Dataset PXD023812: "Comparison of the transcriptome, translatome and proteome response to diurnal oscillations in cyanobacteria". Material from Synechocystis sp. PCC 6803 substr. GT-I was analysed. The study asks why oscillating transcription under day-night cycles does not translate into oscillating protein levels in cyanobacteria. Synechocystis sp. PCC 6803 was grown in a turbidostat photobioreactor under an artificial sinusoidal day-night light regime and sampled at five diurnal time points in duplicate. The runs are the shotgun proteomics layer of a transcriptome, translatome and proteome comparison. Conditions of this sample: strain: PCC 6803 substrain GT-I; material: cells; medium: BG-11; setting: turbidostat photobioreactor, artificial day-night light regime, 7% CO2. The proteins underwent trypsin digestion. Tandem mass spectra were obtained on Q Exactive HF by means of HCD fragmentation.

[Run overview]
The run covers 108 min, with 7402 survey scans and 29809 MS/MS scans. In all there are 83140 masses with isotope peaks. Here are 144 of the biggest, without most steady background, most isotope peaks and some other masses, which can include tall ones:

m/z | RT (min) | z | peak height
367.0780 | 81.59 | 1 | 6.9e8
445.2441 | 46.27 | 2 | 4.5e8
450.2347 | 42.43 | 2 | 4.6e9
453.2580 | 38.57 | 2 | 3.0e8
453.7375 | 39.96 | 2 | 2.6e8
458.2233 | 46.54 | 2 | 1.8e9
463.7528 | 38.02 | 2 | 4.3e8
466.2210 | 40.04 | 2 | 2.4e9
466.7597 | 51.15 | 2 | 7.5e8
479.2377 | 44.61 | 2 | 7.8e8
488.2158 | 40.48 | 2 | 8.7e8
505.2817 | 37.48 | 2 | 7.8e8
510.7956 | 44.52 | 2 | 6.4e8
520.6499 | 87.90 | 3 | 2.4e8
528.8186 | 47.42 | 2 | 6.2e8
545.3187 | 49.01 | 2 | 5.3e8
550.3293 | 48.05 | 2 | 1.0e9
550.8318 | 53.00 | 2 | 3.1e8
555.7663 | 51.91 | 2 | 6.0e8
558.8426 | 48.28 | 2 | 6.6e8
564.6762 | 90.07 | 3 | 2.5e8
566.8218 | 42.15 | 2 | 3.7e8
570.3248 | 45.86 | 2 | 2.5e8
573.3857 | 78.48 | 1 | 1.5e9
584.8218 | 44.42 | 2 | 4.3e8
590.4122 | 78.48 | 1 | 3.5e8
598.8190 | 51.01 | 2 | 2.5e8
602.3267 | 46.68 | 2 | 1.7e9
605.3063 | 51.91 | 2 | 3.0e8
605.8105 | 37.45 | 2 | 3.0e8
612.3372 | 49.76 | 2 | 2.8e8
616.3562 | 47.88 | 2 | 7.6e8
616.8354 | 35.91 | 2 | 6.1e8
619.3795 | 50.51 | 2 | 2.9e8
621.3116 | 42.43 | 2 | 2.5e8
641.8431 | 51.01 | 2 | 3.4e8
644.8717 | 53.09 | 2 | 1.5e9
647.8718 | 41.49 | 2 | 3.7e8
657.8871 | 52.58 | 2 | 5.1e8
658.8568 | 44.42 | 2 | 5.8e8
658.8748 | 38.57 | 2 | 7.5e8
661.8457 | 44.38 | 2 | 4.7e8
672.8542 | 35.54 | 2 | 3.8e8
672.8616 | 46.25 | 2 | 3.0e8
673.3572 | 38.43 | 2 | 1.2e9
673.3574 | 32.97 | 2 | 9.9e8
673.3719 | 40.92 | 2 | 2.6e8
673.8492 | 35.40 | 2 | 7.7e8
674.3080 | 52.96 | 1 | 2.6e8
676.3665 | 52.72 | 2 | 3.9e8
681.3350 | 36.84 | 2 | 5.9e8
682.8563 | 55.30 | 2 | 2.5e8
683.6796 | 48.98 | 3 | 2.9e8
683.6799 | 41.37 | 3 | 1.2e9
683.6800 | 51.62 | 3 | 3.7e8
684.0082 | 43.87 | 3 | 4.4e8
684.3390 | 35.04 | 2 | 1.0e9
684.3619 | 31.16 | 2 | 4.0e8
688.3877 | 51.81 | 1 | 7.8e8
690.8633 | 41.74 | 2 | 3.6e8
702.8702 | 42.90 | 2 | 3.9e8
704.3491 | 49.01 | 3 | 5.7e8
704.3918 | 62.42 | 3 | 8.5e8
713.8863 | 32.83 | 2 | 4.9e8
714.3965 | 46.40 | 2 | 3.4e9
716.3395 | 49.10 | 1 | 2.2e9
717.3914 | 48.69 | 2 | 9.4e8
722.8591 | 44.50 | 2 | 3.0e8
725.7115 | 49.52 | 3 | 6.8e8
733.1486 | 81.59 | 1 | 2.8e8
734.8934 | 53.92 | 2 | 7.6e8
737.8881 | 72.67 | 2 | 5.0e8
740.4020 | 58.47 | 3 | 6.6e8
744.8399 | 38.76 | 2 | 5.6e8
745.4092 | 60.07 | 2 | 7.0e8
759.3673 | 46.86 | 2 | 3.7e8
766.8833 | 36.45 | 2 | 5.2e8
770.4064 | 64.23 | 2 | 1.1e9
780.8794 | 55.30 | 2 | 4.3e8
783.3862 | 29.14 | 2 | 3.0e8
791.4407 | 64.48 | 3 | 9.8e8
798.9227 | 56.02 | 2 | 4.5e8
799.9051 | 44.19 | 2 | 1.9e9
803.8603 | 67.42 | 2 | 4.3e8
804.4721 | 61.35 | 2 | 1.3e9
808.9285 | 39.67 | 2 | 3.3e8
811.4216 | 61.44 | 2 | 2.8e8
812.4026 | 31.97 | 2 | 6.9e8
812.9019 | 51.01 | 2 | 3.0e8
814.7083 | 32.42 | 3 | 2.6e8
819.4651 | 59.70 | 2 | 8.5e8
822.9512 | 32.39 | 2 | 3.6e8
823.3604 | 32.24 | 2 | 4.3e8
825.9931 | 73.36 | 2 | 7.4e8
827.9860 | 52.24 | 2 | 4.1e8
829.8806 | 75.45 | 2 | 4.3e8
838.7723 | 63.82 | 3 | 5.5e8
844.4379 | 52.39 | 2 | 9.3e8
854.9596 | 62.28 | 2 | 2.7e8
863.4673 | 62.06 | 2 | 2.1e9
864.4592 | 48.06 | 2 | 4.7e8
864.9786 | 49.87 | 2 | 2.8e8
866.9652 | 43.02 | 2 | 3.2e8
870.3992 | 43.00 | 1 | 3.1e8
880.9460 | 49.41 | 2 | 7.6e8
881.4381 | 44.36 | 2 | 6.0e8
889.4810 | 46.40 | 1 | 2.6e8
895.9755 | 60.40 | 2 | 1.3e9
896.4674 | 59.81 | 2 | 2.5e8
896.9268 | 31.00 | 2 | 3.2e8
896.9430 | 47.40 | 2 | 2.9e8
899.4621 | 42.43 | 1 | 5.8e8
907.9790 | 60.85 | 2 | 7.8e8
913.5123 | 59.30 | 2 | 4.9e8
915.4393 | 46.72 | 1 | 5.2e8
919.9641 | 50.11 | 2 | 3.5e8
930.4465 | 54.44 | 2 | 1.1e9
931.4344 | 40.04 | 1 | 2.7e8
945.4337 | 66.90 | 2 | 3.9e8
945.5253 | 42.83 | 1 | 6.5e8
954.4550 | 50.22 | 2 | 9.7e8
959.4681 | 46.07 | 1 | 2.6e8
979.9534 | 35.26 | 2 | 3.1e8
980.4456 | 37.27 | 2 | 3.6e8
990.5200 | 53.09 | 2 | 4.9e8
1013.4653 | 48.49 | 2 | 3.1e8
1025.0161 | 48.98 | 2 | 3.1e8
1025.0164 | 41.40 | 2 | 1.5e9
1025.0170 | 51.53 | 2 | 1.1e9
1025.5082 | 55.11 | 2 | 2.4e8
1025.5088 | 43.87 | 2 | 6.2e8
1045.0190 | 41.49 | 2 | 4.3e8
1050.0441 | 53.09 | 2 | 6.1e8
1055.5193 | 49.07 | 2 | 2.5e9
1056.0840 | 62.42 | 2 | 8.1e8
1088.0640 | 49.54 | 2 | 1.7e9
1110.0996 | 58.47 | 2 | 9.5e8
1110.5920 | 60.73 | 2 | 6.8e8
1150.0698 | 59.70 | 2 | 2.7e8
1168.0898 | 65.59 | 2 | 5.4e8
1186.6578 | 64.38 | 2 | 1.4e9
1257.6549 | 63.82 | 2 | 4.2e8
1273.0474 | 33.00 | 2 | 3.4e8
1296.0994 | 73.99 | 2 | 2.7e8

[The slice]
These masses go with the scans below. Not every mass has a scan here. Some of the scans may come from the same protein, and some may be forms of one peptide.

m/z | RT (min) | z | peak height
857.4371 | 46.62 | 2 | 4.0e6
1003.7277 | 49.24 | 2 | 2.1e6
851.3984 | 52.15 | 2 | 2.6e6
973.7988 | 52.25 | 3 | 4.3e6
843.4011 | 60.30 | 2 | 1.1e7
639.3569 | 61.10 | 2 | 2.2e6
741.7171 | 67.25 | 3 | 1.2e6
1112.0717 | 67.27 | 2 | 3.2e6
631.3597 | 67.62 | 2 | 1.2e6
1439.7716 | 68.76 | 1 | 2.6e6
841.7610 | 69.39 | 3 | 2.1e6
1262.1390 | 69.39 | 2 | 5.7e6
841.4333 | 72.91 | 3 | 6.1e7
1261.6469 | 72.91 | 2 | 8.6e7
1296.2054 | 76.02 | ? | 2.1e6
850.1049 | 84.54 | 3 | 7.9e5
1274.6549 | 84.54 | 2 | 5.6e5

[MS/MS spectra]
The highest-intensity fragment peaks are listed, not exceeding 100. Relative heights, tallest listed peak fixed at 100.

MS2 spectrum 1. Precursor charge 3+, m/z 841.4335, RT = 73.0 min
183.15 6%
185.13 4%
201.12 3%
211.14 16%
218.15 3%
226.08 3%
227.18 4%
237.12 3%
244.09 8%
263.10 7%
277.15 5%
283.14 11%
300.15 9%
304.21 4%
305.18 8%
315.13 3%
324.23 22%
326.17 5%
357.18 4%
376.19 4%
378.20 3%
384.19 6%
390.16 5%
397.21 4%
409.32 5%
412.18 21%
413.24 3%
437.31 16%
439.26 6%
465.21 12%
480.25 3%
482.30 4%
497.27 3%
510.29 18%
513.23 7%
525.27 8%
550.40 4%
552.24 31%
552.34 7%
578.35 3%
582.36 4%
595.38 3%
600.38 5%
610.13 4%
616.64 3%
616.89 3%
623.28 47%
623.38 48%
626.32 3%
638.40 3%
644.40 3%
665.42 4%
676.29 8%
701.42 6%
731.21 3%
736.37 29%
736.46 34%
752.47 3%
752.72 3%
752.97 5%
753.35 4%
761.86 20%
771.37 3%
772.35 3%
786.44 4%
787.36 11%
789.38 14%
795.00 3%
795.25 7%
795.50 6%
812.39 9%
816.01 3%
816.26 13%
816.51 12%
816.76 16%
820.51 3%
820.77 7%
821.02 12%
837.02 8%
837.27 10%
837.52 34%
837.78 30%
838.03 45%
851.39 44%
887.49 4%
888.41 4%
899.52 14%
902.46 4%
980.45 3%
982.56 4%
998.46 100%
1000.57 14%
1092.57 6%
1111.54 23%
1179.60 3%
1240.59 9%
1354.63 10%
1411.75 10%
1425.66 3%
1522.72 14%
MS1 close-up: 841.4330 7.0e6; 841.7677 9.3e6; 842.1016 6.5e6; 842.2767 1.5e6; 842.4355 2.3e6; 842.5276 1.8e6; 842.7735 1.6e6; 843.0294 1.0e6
Match: LADPLLIYTPANEIFDIASC(cam)SAK - 99%
Source protein: Sll1785 protein (sll1785, P73600)
Peak identities: y2 = 218.15, y3 = 305.18, y4 = 465.21, y5 = 552.24, y6 = 623.28, y7 = 736.37, y8 = 851.39, y9 = 998.46, y10 = 1111.54, y11 = 1240.59, y12 = 1354.63, y13 = 1425.66, y14 = 1522.72, y14++ = 761.86, y15++ = 812.39, b2 = 185.13, b3 = 300.15, b4 = 397.21, b5 = 510.29, b6 = 623.38, b7 = 736.46, b8 = 899.52, b9 = 1000.57, b13 = 1411.75, y2-NH3 = 201.12, y9-H2O = 980.45, y14-NH3++ = 753.35, b9-H2O = 982.56, a5 = 482.30, a6 = 595.38, PL-CO internal = 183.15, PL internal = 211.14, NE-H2O internal = 226.08, LL internal = 227.18, NE internal = 244.09, FD internal = 263.10, IY internal = 277.15, PAN internal = 283.14, ANE internal = 315.13, PLL internal = 324.23, DPL internal = 326.17, NEI internal = 357.18, IFD internal = 376.19, IYT internal = 378.20, TPAN internal = 384.19, PANE internal = 412.18, PLLI internal = 437.31, DPLL internal = 439.26, PANEI internal = 525.27, PLLIY internal = 600.38, PLLIYT internal = 701.42

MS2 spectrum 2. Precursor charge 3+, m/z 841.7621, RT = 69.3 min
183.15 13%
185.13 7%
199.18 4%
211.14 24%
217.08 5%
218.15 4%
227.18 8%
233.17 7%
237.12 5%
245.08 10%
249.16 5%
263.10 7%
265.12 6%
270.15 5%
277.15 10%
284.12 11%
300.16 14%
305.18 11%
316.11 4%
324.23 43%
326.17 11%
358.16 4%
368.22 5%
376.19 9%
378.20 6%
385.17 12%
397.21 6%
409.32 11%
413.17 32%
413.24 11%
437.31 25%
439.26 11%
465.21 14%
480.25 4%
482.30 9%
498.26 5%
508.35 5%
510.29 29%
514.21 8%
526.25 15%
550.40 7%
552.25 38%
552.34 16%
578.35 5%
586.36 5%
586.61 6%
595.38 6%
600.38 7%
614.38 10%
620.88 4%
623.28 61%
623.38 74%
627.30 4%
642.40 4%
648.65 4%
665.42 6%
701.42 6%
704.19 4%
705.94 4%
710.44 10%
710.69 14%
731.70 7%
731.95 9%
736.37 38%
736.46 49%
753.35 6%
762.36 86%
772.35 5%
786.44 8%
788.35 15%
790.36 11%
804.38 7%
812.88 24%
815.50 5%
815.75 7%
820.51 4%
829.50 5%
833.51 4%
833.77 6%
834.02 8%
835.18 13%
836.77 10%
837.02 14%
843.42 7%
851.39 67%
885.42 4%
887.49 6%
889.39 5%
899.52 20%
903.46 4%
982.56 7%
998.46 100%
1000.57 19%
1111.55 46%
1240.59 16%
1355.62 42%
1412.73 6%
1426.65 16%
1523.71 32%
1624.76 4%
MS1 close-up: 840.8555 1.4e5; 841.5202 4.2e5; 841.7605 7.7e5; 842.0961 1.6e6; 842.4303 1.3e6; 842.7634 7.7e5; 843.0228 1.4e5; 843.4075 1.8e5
Compared with scan 1, the neutral mass is about 0.99 Da heavier. Shared peaks include scan 1's y4, y5, y6, y7, y8, y9, y10 and y11. Moved by the same mass, divided by the ion's charge: that scan's b13 to 1412.73, y12 to 1355.62, y13 to 1426.65, y14 to 1523.71, y14++ to 762.36.
Match: LADPLLIYTPAN(deam)EIFDIASC(cam)SAK - 99%
Source protein: Sll1785 protein (sll1785, P73600)
Peak identities: y2 = 218.15, y3 = 305.18, y4 = 465.21, y5 = 552.25, y6 = 623.28, y7 = 736.37, y8 = 851.39, y9 = 998.46, y10 = 1111.55, y11 = 1240.59, y12 = 1355.62, y13 = 1426.65, y14 = 1523.71, y14++ = 762.36, y15 = 1624.76, y15++ = 812.88, b2 = 185.13, b3 = 300.16, b4 = 397.21, b5 = 510.29, b6 = 623.38, b7 = 736.46, b8 = 899.52, b9 = 1000.57, b13 = 1412.73, y14-H2O++ = 753.35, b9-H2O = 982.56, a5 = 482.30, a6 = 595.38, PL-CO internal = 183.15, LL-CO internal = 199.18, PL internal = 211.14, N(deam)E-CO internal = 217.08, LL internal = 227.18, YT-CO internal = 237.12, N(deam)E internal = 245.08, IY-CO internal = 249.16, FD internal = 263.10, YT internal = 265.12, TPA internal = 270.15, IY internal = 277.15, ADP internal = 284.12, AN(deam)E internal = 316.11, PLL internal = 324.23, DPL internal = 326.17, N(deam)EI internal = 358.16, IFD internal = 376.19, IYT internal = 378.20, TPAN(deam) internal = 385.17, PAN(deam)E internal = 413.17, PLLI internal = 437.31, DPLL internal = 439.26, PAN(deam)EI internal = 526.25, PLLIY internal = 600.38, PLLIYT internal = 701.42

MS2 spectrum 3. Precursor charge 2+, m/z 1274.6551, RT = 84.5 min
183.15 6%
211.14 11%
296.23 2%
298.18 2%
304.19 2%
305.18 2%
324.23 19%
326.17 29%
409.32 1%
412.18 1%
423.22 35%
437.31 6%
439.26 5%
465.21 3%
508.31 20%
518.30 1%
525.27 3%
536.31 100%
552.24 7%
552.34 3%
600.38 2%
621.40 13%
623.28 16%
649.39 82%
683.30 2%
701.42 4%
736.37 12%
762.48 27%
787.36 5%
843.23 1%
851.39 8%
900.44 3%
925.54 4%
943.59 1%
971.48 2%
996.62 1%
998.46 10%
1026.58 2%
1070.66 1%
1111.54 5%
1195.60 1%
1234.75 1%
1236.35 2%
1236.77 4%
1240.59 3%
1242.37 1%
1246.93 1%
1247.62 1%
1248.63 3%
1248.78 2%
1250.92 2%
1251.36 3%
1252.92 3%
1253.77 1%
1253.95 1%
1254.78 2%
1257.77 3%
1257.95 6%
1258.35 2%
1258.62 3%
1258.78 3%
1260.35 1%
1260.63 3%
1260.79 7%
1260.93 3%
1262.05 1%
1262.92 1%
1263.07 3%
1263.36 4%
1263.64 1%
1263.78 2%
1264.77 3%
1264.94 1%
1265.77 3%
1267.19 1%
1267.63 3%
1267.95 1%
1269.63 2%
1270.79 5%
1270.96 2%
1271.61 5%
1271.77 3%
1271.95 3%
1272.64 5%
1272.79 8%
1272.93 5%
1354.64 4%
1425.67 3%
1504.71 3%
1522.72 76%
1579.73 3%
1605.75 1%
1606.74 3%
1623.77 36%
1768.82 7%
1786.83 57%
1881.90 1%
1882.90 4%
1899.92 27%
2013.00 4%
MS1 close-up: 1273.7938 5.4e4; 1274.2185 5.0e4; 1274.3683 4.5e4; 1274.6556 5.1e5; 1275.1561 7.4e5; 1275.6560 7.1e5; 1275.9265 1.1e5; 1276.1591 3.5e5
Compared with scan 1, the neutral mass is about 26.02 Da heavier. Recurring here: that scan's y7, y8, y9, y10, y11, y12, y13 and y14. Moved by the same mass: that scan's b2 to 211.14, b3 to 326.17, b4 to 423.22, b5 to 536.31, b6 to 649.39.
Match: (+26)-LADPLLIYTPANEIFDIASC(cam)SAK - 90%
Source protein: Sll1785 protein (sll1785, P73600)
Peak identities: y3 = 305.18, y4 = 465.21, y5 = 552.24, y6 = 623.28, y7 = 736.37, y8 = 851.39, y9 = 998.46, y10 = 1111.54, y11 = 1240.59, y12 = 1354.64, y13 = 1425.67, y14 = 1522.72, y15 = 1623.77, y16 = 1786.83, y17 = 1899.92, y18 = 2013.00, b2 = 211.14, b3 = 326.17, b4 = 423.22, b5 = 536.31, b6 = 649.39, b7 = 762.48, b8 = 925.54, b9 = 1026.58, y14-H2O = 1504.71, y15-H2O = 1605.75, y15-NH3 = 1606.74, y16-H2O = 1768.82, y17-H2O = 1881.90, y17-NH3 = 1882.90, b5-H2O = 518.30, a2 = 183.15, a3 = 298.18, a5 = 508.31, a6 = 621.40, PLL internal = 324.23, PANE internal = 412.18, PLLI internal = 437.31, DPLL internal = 439.26, PANEI internal = 525.27, PLLIY internal = 600.38, PLLIYT internal = 701.42

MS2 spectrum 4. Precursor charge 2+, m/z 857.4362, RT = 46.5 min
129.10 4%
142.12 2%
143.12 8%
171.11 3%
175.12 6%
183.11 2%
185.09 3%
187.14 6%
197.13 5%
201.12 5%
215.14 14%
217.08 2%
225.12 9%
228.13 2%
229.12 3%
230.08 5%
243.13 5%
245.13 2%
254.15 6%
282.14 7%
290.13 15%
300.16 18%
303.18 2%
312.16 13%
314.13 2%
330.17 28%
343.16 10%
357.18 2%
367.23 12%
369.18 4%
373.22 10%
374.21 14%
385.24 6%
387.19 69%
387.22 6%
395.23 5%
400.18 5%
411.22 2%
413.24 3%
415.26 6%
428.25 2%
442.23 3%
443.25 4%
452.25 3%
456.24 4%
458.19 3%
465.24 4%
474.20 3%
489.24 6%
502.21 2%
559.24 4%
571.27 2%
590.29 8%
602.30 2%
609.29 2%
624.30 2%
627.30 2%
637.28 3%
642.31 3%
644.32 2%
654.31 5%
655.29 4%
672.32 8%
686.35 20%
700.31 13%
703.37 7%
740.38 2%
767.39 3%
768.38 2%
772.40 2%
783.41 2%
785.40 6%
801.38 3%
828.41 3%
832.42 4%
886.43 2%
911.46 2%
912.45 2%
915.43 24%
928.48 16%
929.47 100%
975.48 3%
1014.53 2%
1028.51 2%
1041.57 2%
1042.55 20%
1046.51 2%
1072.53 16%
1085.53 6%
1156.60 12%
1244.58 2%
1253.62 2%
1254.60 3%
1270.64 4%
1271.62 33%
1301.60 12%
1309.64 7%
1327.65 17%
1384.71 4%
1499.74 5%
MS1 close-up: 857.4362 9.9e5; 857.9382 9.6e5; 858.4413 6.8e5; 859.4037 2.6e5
Match: ITDLN(deam)NLPELTN(deam)AQR - 98%
Source protein: Sll1785 protein (sll1785, P73600)
Peak identities: y1 = 175.12, y2 = 303.18, y3 = 374.21, y4 = 489.24, y5 = 590.29, y6 = 703.37, y7 = 832.42, y8 = 929.47, y8++ = 465.24, y9 = 1042.55, y10 = 1156.60, y11 = 1271.62, y12 = 1384.71, y13 = 1499.74, b2 = 215.14, b3 = 330.17, b4 = 443.25, b6 = 672.32, b7 = 785.40, y6-NH3 = 686.35, y8-H2O = 911.46, y8-NH3 = 912.45, y11-H2O = 1253.62, y11-NH3 = 1254.60, b2-H2O = 197.13, b3-H2O = 312.16, b6-H2O = 654.31, b6-NH3 = 655.29, b7-H2O = 767.39, b7-NH3 = 768.38, a2 = 187.14, a4 = 415.26, a6 = 644.32, DL-CO internal = 201.12, TD internal = 217.08, EL-H2O internal = 225.12, NL internal = 228.13, DL internal = 229.12, N(deam)N internal = 230.08, EL internal = 243.13, LN(deam)N internal = 343.16, LN(deam)NL internal = 456.24, DLN(deam)N internal = 458.19, PELTN(deam)A internal = 627.30

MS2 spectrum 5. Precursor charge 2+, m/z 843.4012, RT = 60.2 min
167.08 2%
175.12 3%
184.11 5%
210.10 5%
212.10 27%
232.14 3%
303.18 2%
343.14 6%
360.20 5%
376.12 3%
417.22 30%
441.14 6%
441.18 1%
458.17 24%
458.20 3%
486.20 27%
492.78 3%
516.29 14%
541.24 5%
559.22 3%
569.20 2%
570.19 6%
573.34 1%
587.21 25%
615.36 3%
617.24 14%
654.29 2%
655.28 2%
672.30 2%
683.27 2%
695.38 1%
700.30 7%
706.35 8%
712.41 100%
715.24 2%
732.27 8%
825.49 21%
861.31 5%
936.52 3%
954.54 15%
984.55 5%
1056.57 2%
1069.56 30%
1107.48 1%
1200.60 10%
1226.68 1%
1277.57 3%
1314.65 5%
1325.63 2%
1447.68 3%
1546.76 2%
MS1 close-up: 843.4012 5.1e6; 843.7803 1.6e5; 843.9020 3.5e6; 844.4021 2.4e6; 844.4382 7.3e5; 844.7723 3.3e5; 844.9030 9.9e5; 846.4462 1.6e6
Match: (pyro)-QYPNMDELPVVGGAGR - 99%
Source protein: Sll1785 protein (sll1785, P73600)
Peak identities: y1 = 175.12, y2 = 232.14, y3 = 303.18, y4 = 360.20, y5 = 417.22, y6 = 516.29, y7 = 615.36, y8 = 712.41, y9 = 825.49, y10 = 954.54, y11 = 1069.56, y12 = 1200.60, y13 = 1314.65, y14++ = 706.35, b4 = 486.20, b5 = 617.24, b6 = 732.27, b7 = 861.31, y8-NH3 = 695.38, y10-H2O = 936.52, b6-NH3 = 715.24, a4 = 458.20, PN-CO internal = 184.11, PN internal = 212.10, PNM internal = 343.14, MDE internal = 376.12, PNMD internal = 458.17, PNMDE internal = 587.21, PNMDEL internal = 700.30

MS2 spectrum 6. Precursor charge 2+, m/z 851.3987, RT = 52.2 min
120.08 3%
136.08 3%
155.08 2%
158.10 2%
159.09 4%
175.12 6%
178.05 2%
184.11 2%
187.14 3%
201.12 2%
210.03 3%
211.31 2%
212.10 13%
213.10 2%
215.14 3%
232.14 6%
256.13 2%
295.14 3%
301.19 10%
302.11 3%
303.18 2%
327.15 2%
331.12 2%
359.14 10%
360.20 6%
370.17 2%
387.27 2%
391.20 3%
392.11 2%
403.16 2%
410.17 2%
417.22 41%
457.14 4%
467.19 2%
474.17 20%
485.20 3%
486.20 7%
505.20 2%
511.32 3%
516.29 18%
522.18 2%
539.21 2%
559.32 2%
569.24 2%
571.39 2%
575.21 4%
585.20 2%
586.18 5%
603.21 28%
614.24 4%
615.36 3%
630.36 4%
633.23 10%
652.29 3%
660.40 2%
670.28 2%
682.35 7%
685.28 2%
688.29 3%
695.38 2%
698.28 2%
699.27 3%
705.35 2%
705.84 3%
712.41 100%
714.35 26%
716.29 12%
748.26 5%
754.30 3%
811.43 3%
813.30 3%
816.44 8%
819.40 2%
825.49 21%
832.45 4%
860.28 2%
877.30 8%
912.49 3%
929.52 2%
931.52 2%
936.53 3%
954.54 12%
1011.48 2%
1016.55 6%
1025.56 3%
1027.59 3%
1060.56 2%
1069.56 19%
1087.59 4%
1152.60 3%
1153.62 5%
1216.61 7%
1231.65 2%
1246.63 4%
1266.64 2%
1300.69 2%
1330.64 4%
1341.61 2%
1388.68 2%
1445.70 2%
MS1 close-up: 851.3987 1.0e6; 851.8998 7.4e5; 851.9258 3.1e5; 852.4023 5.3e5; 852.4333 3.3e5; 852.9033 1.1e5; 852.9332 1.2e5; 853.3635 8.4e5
Against scan 5, the neutral mass is about 15.99 Da heavier. Shared peaks include scan 5's y4, y5, y6, y7, y8, y9, y10 and y11. Shifted by that mass: scan 5's b5 to 633.23, b6 to 748.26, b7 to 877.30, y12 to 1216.61, y13 to 1330.64.
Match: (pyro)-QYPNM(ox)DELPVVGGAGR - 99%
Source protein: Sll1785 protein (sll1785, P73600)
Peak identities: y1 = 175.12, y2 = 232.14, y3 = 303.18, y4 = 360.20, y5 = 417.22, y6 = 516.29, y7 = 615.36, y8 = 712.41, y9 = 825.49, y10 = 954.54, y11 = 1069.56, y12 = 1216.61, y13 = 1330.64, y14++ = 714.35, b4 = 486.20, b5 = 633.23, b6 = 748.26, b7 = 877.30, y8-NH3 = 695.38, y10-H2O = 936.53, y12-CH4SO = 1152.60, y13-CH4SO = 1266.64, y14-CH4SO++ = 682.35, y14-H2O++ = 705.35, y14-NH3++ = 705.84, b5-CH4SO = 569.24, b7-NH3 = 860.28, prec-CH4SO++ = 819.40, PN-CO internal = 184.11, PN internal = 212.10, PNM(ox) internal = 359.14, M(ox)DE internal = 392.11, PNM(ox)D internal = 474.17, M(ox)DEL internal = 505.20, PNM(ox)DE internal = 603.21, PNM(ox)DEL internal = 716.29, imm Y = 136.08
Likely also present: WDTFGALTGDQPLPGK/2 at m/z 851.92, with y3 = 301.19, b2 = 302.11, b3 = 403.16, y5 = 511.32, y8 = 811.43, y10 = 1025.56, y12 = 1153.62, y13 = 1300.69

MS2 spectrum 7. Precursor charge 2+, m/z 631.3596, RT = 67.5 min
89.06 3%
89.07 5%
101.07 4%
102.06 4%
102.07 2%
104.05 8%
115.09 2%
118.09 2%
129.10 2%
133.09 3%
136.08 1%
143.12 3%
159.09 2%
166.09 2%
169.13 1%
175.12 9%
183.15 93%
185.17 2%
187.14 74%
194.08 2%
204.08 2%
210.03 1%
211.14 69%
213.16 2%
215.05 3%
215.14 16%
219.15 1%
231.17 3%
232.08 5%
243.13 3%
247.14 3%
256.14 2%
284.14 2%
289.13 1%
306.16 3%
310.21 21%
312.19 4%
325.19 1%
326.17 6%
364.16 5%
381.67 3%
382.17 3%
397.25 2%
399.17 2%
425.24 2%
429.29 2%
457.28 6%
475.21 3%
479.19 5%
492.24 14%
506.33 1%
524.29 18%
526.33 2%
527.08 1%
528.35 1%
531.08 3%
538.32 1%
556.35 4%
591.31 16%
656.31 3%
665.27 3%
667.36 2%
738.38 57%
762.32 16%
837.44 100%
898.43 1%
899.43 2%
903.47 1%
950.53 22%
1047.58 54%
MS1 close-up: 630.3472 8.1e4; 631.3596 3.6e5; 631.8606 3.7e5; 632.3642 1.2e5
Match: TLPIVFVWMR - 99%
Source protein: Sll1785 protein (sll1785, P73600)
Peak identities: y1 = 175.12, y2 = 306.16, y3 = 492.24, y4 = 591.31, y5 = 738.38, y6 = 837.44, y7 = 950.53, y8 = 1047.58, y8++ = 524.29, b2 = 215.14, b3 = 312.19, y2-NH3 = 289.13, y3-NH3 = 475.21, b5-H2O = 506.33, a2 = 187.14, LP-CO internal = 183.15, IV-CO internal = 185.17, LP internal = 211.14, IV internal = 213.16, VF-CO internal = 219.15, VF internal = 247.14, PIV internal = 310.21, PIVF internal = 457.28, PIVFV internal = 556.35, imm M = 104.05, imm W = 159.09
Likely also present: AC(cam)PLDVLEMVPWDGC(cam)K/3 at m/z 630.62, with b2 = 232.08, y3 = 364.16, y4 = 479.19, b6 = 656.31, y5 = 665.27, y6 = 762.32, b8 = 898.43

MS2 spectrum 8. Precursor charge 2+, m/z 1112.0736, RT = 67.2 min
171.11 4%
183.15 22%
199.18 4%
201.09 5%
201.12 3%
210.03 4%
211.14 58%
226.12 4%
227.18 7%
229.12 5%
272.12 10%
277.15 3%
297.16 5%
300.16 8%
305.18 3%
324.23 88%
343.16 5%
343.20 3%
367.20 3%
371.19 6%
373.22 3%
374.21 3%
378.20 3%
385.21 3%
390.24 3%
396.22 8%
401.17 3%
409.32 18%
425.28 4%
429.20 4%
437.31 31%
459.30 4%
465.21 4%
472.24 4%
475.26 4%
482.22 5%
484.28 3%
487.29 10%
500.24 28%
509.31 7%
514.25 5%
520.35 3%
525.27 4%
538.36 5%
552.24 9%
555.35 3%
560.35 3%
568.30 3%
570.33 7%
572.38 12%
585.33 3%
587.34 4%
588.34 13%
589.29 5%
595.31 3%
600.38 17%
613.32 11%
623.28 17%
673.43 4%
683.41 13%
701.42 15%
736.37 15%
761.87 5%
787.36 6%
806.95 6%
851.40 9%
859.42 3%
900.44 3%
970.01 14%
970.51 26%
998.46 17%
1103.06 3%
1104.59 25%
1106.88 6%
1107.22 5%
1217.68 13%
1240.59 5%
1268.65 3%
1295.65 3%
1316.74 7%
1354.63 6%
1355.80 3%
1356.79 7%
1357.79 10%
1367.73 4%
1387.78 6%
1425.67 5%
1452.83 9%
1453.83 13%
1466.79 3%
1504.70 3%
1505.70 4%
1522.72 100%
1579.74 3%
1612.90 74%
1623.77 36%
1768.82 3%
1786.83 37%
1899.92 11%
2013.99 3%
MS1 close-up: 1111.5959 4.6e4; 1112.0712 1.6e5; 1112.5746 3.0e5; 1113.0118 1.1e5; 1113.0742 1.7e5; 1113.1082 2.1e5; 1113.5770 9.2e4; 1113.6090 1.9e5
Compared with scan 1, this peptide measures about 299.15 Da lighter. Shared peaks include that scan's y7, y8, y9, y11, y12, y13, y14 and y14++. Moved by the same mass: that scan's b5 to 211.14 (b2 here), b6 to 324.23 (b3 here), b7 to 437.31 (b4 here), b8 to 600.38 (b5 here), b9 to 701.42 (b6 here).
Match: PLLIYTPANEIFDIASC(cam)SAK - 99%
Source protein: Sll1785 protein (sll1785, P73600)
Peak identities: y3 = 305.18, y4 = 465.21, y5 = 552.24, y6 = 623.28, y7 = 736.37, y8 = 851.40, y9 = 998.46, y11 = 1240.59, y12 = 1354.63, y13 = 1425.67, y14 = 1522.72, y14++ = 761.87, y15 = 1623.77, y16 = 1786.83, y17 = 1899.92, b2 = 211.14, b3 = 324.23, b4 = 437.31, b5 = 600.38, b6 = 701.42, y2-NH3 = 201.12, y14-H2O = 1504.70, y14-NH3 = 1505.70, y16-H2O = 1768.82, b6-H2O = 683.41, a2 = 183.15, a4 = 409.32, a5 = 572.38, a6 = 673.43, prec-H2O++ = 1103.06, LL-CO internal = 199.18, LL internal = 227.18, DI internal = 229.12, IY internal = 277.15, DIA internal = 300.16, IYT internal = 378.20, LIY internal = 390.24, IYTP internal = 475.26, PANEI internal = 525.27

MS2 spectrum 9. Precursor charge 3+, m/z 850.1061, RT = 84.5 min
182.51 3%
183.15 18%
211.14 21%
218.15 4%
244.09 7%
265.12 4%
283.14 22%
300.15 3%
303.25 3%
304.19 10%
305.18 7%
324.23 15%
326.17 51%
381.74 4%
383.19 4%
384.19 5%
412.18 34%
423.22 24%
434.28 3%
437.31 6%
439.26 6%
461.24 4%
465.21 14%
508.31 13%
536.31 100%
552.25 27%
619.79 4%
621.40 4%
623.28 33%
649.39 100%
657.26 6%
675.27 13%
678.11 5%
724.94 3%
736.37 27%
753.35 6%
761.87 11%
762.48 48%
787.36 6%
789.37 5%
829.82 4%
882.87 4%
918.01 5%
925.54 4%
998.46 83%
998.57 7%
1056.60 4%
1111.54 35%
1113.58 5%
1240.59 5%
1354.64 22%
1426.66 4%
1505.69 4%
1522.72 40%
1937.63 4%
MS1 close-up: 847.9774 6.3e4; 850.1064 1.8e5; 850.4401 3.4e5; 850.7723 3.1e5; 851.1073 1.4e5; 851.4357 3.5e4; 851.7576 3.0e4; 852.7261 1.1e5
Same neutral mass as scan 3, at another charge and at about the same time. The peaks in common include that scan's y5, y6, y7, y9, y10, y11, y12 and y14.
Match: (+26)-LADPLLIYTPANEIFDIASC(cam)SAK - 90%
Source protein: Sll1785 protein (sll1785, P73600)
Peak identities: y2 = 218.15, y3 = 305.18, y4 = 465.21, y5 = 552.25, y6 = 623.28, y7 = 736.37, y9 = 998.46, y10 = 1111.54, y11 = 1240.59, y12 = 1354.64, y14 = 1522.72, y14++ = 761.87, b2 = 211.14, b3 = 326.17, b4 = 423.22, b5 = 536.31, b6 = 649.39, b7 = 762.48, b8 = 925.54, y14-NH3 = 1505.69, y14-NH3++ = 753.35, a2 = 183.15, a5 = 508.31, a6 = 621.40, NE internal = 244.09, YT internal = 265.12, PAN internal = 283.14, DIA internal = 300.15, PLL internal = 324.23, TPAN internal = 384.19, PANE internal = 412.18, PLLI internal = 437.31, DPLL internal = 439.26

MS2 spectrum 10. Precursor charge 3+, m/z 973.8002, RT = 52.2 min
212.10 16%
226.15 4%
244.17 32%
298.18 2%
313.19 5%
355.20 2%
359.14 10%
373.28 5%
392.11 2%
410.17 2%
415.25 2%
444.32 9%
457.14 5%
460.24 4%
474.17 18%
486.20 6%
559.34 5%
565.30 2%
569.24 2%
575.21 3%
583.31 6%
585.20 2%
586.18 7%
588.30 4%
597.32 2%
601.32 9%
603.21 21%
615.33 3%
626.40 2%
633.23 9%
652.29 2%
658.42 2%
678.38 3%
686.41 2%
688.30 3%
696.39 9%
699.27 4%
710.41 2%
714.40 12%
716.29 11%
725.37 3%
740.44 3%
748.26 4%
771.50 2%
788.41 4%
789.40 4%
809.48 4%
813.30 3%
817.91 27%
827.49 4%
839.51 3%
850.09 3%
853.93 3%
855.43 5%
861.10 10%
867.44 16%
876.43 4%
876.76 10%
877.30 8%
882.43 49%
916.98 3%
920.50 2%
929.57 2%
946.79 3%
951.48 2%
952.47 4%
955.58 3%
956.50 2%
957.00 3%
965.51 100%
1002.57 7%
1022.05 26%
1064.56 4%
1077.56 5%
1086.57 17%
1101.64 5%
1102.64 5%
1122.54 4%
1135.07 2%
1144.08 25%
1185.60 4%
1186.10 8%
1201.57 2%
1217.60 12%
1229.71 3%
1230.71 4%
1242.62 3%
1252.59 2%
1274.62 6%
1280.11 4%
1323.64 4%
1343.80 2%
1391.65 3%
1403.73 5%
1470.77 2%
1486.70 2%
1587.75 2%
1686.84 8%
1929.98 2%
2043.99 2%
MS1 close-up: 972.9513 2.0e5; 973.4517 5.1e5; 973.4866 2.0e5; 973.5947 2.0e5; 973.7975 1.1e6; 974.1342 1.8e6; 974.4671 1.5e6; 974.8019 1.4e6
Against scan 6, this peptide measures about 1217.60 Da heavier. The peaks in common include scan 6's b4, b5, b6 and b7.
Match: (pyro)-QYPNM(ox)DELPVVGGAGRGDLYSIQSEPK - 99%
Source protein: Sll1785 protein (sll1785, P73600)
Peak identities: y2 = 244.17, y4 = 460.24, y5 = 588.30, y7 = 788.41, y8 = 951.48, y9 = 1064.56, y13++ = 725.37, y15++ = 789.40, y16++ = 817.91, y17++ = 867.44, y18++ = 916.98, y19++ = 965.51, y20++ = 1022.05, y21++ = 1086.57, y22++ = 1144.08, y23++ = 1217.60, y24++ = 1274.62, y24+++ = 850.09, y25+++ = 882.43, b4 = 486.20, b5 = 633.23, b6 = 748.26, b7 = 877.30, y2-H2O = 226.15, y3-H2O = 355.20, y19-H2O++ = 956.50, y19-NH3++ = 957.00, y21-H2O++ = 1077.56, y22-H2O++ = 1135.07, y23-CH4SO++ = 1185.60, y24-CH4SO++ = 1242.62, b5-CH4SO = 569.24, b7-CH4SO = 813.30, prec-CH4SO+++ = 952.47, PN internal = 212.10, VVGG internal = 313.19, PNM(ox) internal = 359.14, M(ox)DE internal = 392.11, PNM(ox)D internal = 474.17, PNM(ox)DE internal = 603.21, PNM(ox)DEL internal = 716.29, y23-CH4SO++ 13C = 1186.10

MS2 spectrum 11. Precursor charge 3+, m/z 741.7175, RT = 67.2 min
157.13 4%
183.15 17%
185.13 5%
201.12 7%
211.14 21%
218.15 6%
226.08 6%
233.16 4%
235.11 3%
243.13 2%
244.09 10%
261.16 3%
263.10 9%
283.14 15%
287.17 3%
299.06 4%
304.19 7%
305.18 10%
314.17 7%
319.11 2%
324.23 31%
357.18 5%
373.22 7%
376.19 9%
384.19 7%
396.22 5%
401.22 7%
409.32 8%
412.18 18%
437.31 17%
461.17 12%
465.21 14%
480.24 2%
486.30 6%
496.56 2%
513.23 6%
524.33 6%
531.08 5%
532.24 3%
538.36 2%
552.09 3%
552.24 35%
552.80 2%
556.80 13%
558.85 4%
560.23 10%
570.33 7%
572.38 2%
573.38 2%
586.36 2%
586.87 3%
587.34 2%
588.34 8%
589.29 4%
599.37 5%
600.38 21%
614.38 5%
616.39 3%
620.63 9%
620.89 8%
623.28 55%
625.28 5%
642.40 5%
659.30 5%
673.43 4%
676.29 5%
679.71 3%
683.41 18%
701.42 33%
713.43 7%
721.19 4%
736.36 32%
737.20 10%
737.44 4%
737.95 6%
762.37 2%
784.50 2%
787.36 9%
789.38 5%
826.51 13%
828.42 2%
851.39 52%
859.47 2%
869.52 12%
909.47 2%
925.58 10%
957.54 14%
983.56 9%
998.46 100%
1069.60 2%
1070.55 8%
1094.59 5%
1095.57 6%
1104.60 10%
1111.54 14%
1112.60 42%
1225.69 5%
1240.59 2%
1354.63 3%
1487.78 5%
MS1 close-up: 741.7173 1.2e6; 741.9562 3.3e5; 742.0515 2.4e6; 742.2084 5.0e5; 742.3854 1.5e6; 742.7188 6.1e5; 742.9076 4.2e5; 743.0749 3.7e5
Same neutral mass as scan 8, in a different charge state and at about the same time. The peaks in common include scan 8's y4, y5, y6, y7, y8, y9, y11 and y12.
Match: PLLIYTPANEIFDIASC(cam)SAK - 99%
Source protein: Sll1785 protein (sll1785, P73600)
Peak identities: y2 = 218.15, y3 = 305.18, y4 = 465.21, y5 = 552.24, y6 = 623.28, y7 = 736.36, y8 = 851.39, y9 = 998.46, y10 = 1111.54, y11 = 1240.59, y12 = 1354.63, b2 = 211.14, b3 = 324.23, b4 = 437.31, b5 = 600.38, b6 = 701.42, b8 = 869.52, b9 = 983.56, b10 = 1112.60, b11 = 1225.69, b13 = 1487.78, y2-NH3 = 201.12, y3-H2O = 287.17, b6-H2O = 683.41, b10-H2O = 1094.59, b10-NH3 = 1095.57, a2 = 183.15, a4 = 409.32, a5 = 572.38, a6 = 673.43, IA-CO internal = 157.13, IA internal = 185.13, NE-H2O internal = 226.08, IF-CO internal = 233.16, FD-CO internal = 235.11, EI internal = 243.13, NE internal = 244.09, IF internal = 261.16, FD internal = 263.10, PAN internal = 283.14, ASC(cam) internal = 319.11, NEI internal = 357.18, IFD internal = 376.19, TPAN internal = 384.19, PANE internal = 412.18

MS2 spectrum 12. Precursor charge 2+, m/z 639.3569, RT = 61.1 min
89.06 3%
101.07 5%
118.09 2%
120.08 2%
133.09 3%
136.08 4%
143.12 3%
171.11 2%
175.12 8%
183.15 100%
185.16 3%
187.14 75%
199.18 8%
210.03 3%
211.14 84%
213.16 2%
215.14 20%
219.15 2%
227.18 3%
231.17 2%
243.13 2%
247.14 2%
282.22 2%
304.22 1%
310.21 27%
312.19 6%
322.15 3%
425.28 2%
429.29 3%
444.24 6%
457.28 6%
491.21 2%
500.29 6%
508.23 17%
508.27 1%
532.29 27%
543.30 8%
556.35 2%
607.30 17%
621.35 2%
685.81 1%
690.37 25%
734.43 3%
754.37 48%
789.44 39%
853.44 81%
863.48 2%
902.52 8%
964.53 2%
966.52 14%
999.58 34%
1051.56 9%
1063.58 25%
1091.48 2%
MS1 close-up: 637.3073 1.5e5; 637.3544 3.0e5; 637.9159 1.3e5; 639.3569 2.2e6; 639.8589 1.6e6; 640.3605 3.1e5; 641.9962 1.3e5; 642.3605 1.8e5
Against scan 7, the neutral mass is about 15.99 Da heavier. Shared peaks include scan 7's b2, b3 and y1. Shifted by that mass: that scan's y2 to 322.15, y3 to 508.23, y4 to 607.30, y5 to 754.37, y6 to 853.44.
Match: TLPIVFVWM(ox)R - 99%
Source protein: Sll1785 protein (sll1785, P73600)
Peak identities: y1 = 175.12, y2 = 322.15, y3 = 508.23, y4 = 607.30, y5 = 754.37, y6 = 853.44, y7 = 966.52, y8 = 1063.58, y8++ = 532.29, b2 = 215.14, b3 = 312.19, b4 = 425.28, y3-CH4SO = 444.24, y3-NH3 = 491.21, y4-CH4SO = 543.30, y5-CH4SO = 690.37, y6-CH4SO = 789.44, y7-CH4SO = 902.52, y8-CH4SO = 999.58, y8-CH4SO++ = 500.29, a2 = 187.14, LP-CO internal = 183.15, IV-CO internal = 185.16, LP internal = 211.14, IV internal = 213.16, VF-CO internal = 219.15, VF internal = 247.14, PIV internal = 310.21, PIVF internal = 457.28, PIVFV internal = 556.35, imm F = 120.08

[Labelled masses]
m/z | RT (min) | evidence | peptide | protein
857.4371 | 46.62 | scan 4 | ITDLN(deam)NLPELTN(deam)AQR | Sll1785 protein (P73600)
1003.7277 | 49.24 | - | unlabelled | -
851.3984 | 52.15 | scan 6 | (pyro)-QYPNM(ox)DELPVVGGAGR | Sll1785 protein (P73600)
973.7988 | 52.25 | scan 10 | (pyro)-QYPNM(ox)DELPVVGGAGRGDLYSIQSEPK | Sll1785 protein (P73600)
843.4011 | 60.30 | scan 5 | (pyro)-QYPNMDELPVVGGAGR | Sll1785 protein (P73600)
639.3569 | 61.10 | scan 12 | TLPIVFVWM(ox)R | Sll1785 protein (P73600)
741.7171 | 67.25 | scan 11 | PLLIYTPANEIFDIASC(cam)SAK | Sll1785 protein (P73600)
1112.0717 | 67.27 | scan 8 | PLLIYTPANEIFDIASC(cam)SAK | Sll1785 protein (P73600)
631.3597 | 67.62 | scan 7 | TLPIVFVWMR | Sll1785 protein (P73600)
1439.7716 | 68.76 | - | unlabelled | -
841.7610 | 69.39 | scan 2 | LADPLLIYTPAN(deam)EIFDIASC(cam)SAK | Sll1785 protein (P73600)
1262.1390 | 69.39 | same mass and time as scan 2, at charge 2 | LADPLLIYTPAN(deam)EIFDIASC(cam)SAK | Sll1785 protein (P73600)
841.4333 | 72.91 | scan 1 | LADPLLIYTPANEIFDIASC(cam)SAK | Sll1785 protein (P73600)
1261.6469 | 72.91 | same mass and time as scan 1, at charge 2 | LADPLLIYTPANEIFDIASC(cam)SAK | Sll1785 protein (P73600)
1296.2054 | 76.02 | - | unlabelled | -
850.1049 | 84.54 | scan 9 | (+26)-LADPLLIYTPANEIFDIASC(cam)SAK | Sll1785 protein (P73600)
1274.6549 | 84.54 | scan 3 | (+26)-LADPLLIYTPANEIFDIASC(cam)SAK | Sll1785 protein (P73600)

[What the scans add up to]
- Scans 1, 2, 3, 4, 5, 6, 7, 8, 9, 10, 11 and 12: 6 peptides of Sll1785 protein (sll1785, P73600). These scans cover residues 46-68, 112-138, 158-167 and 192-206 of its 268 residues.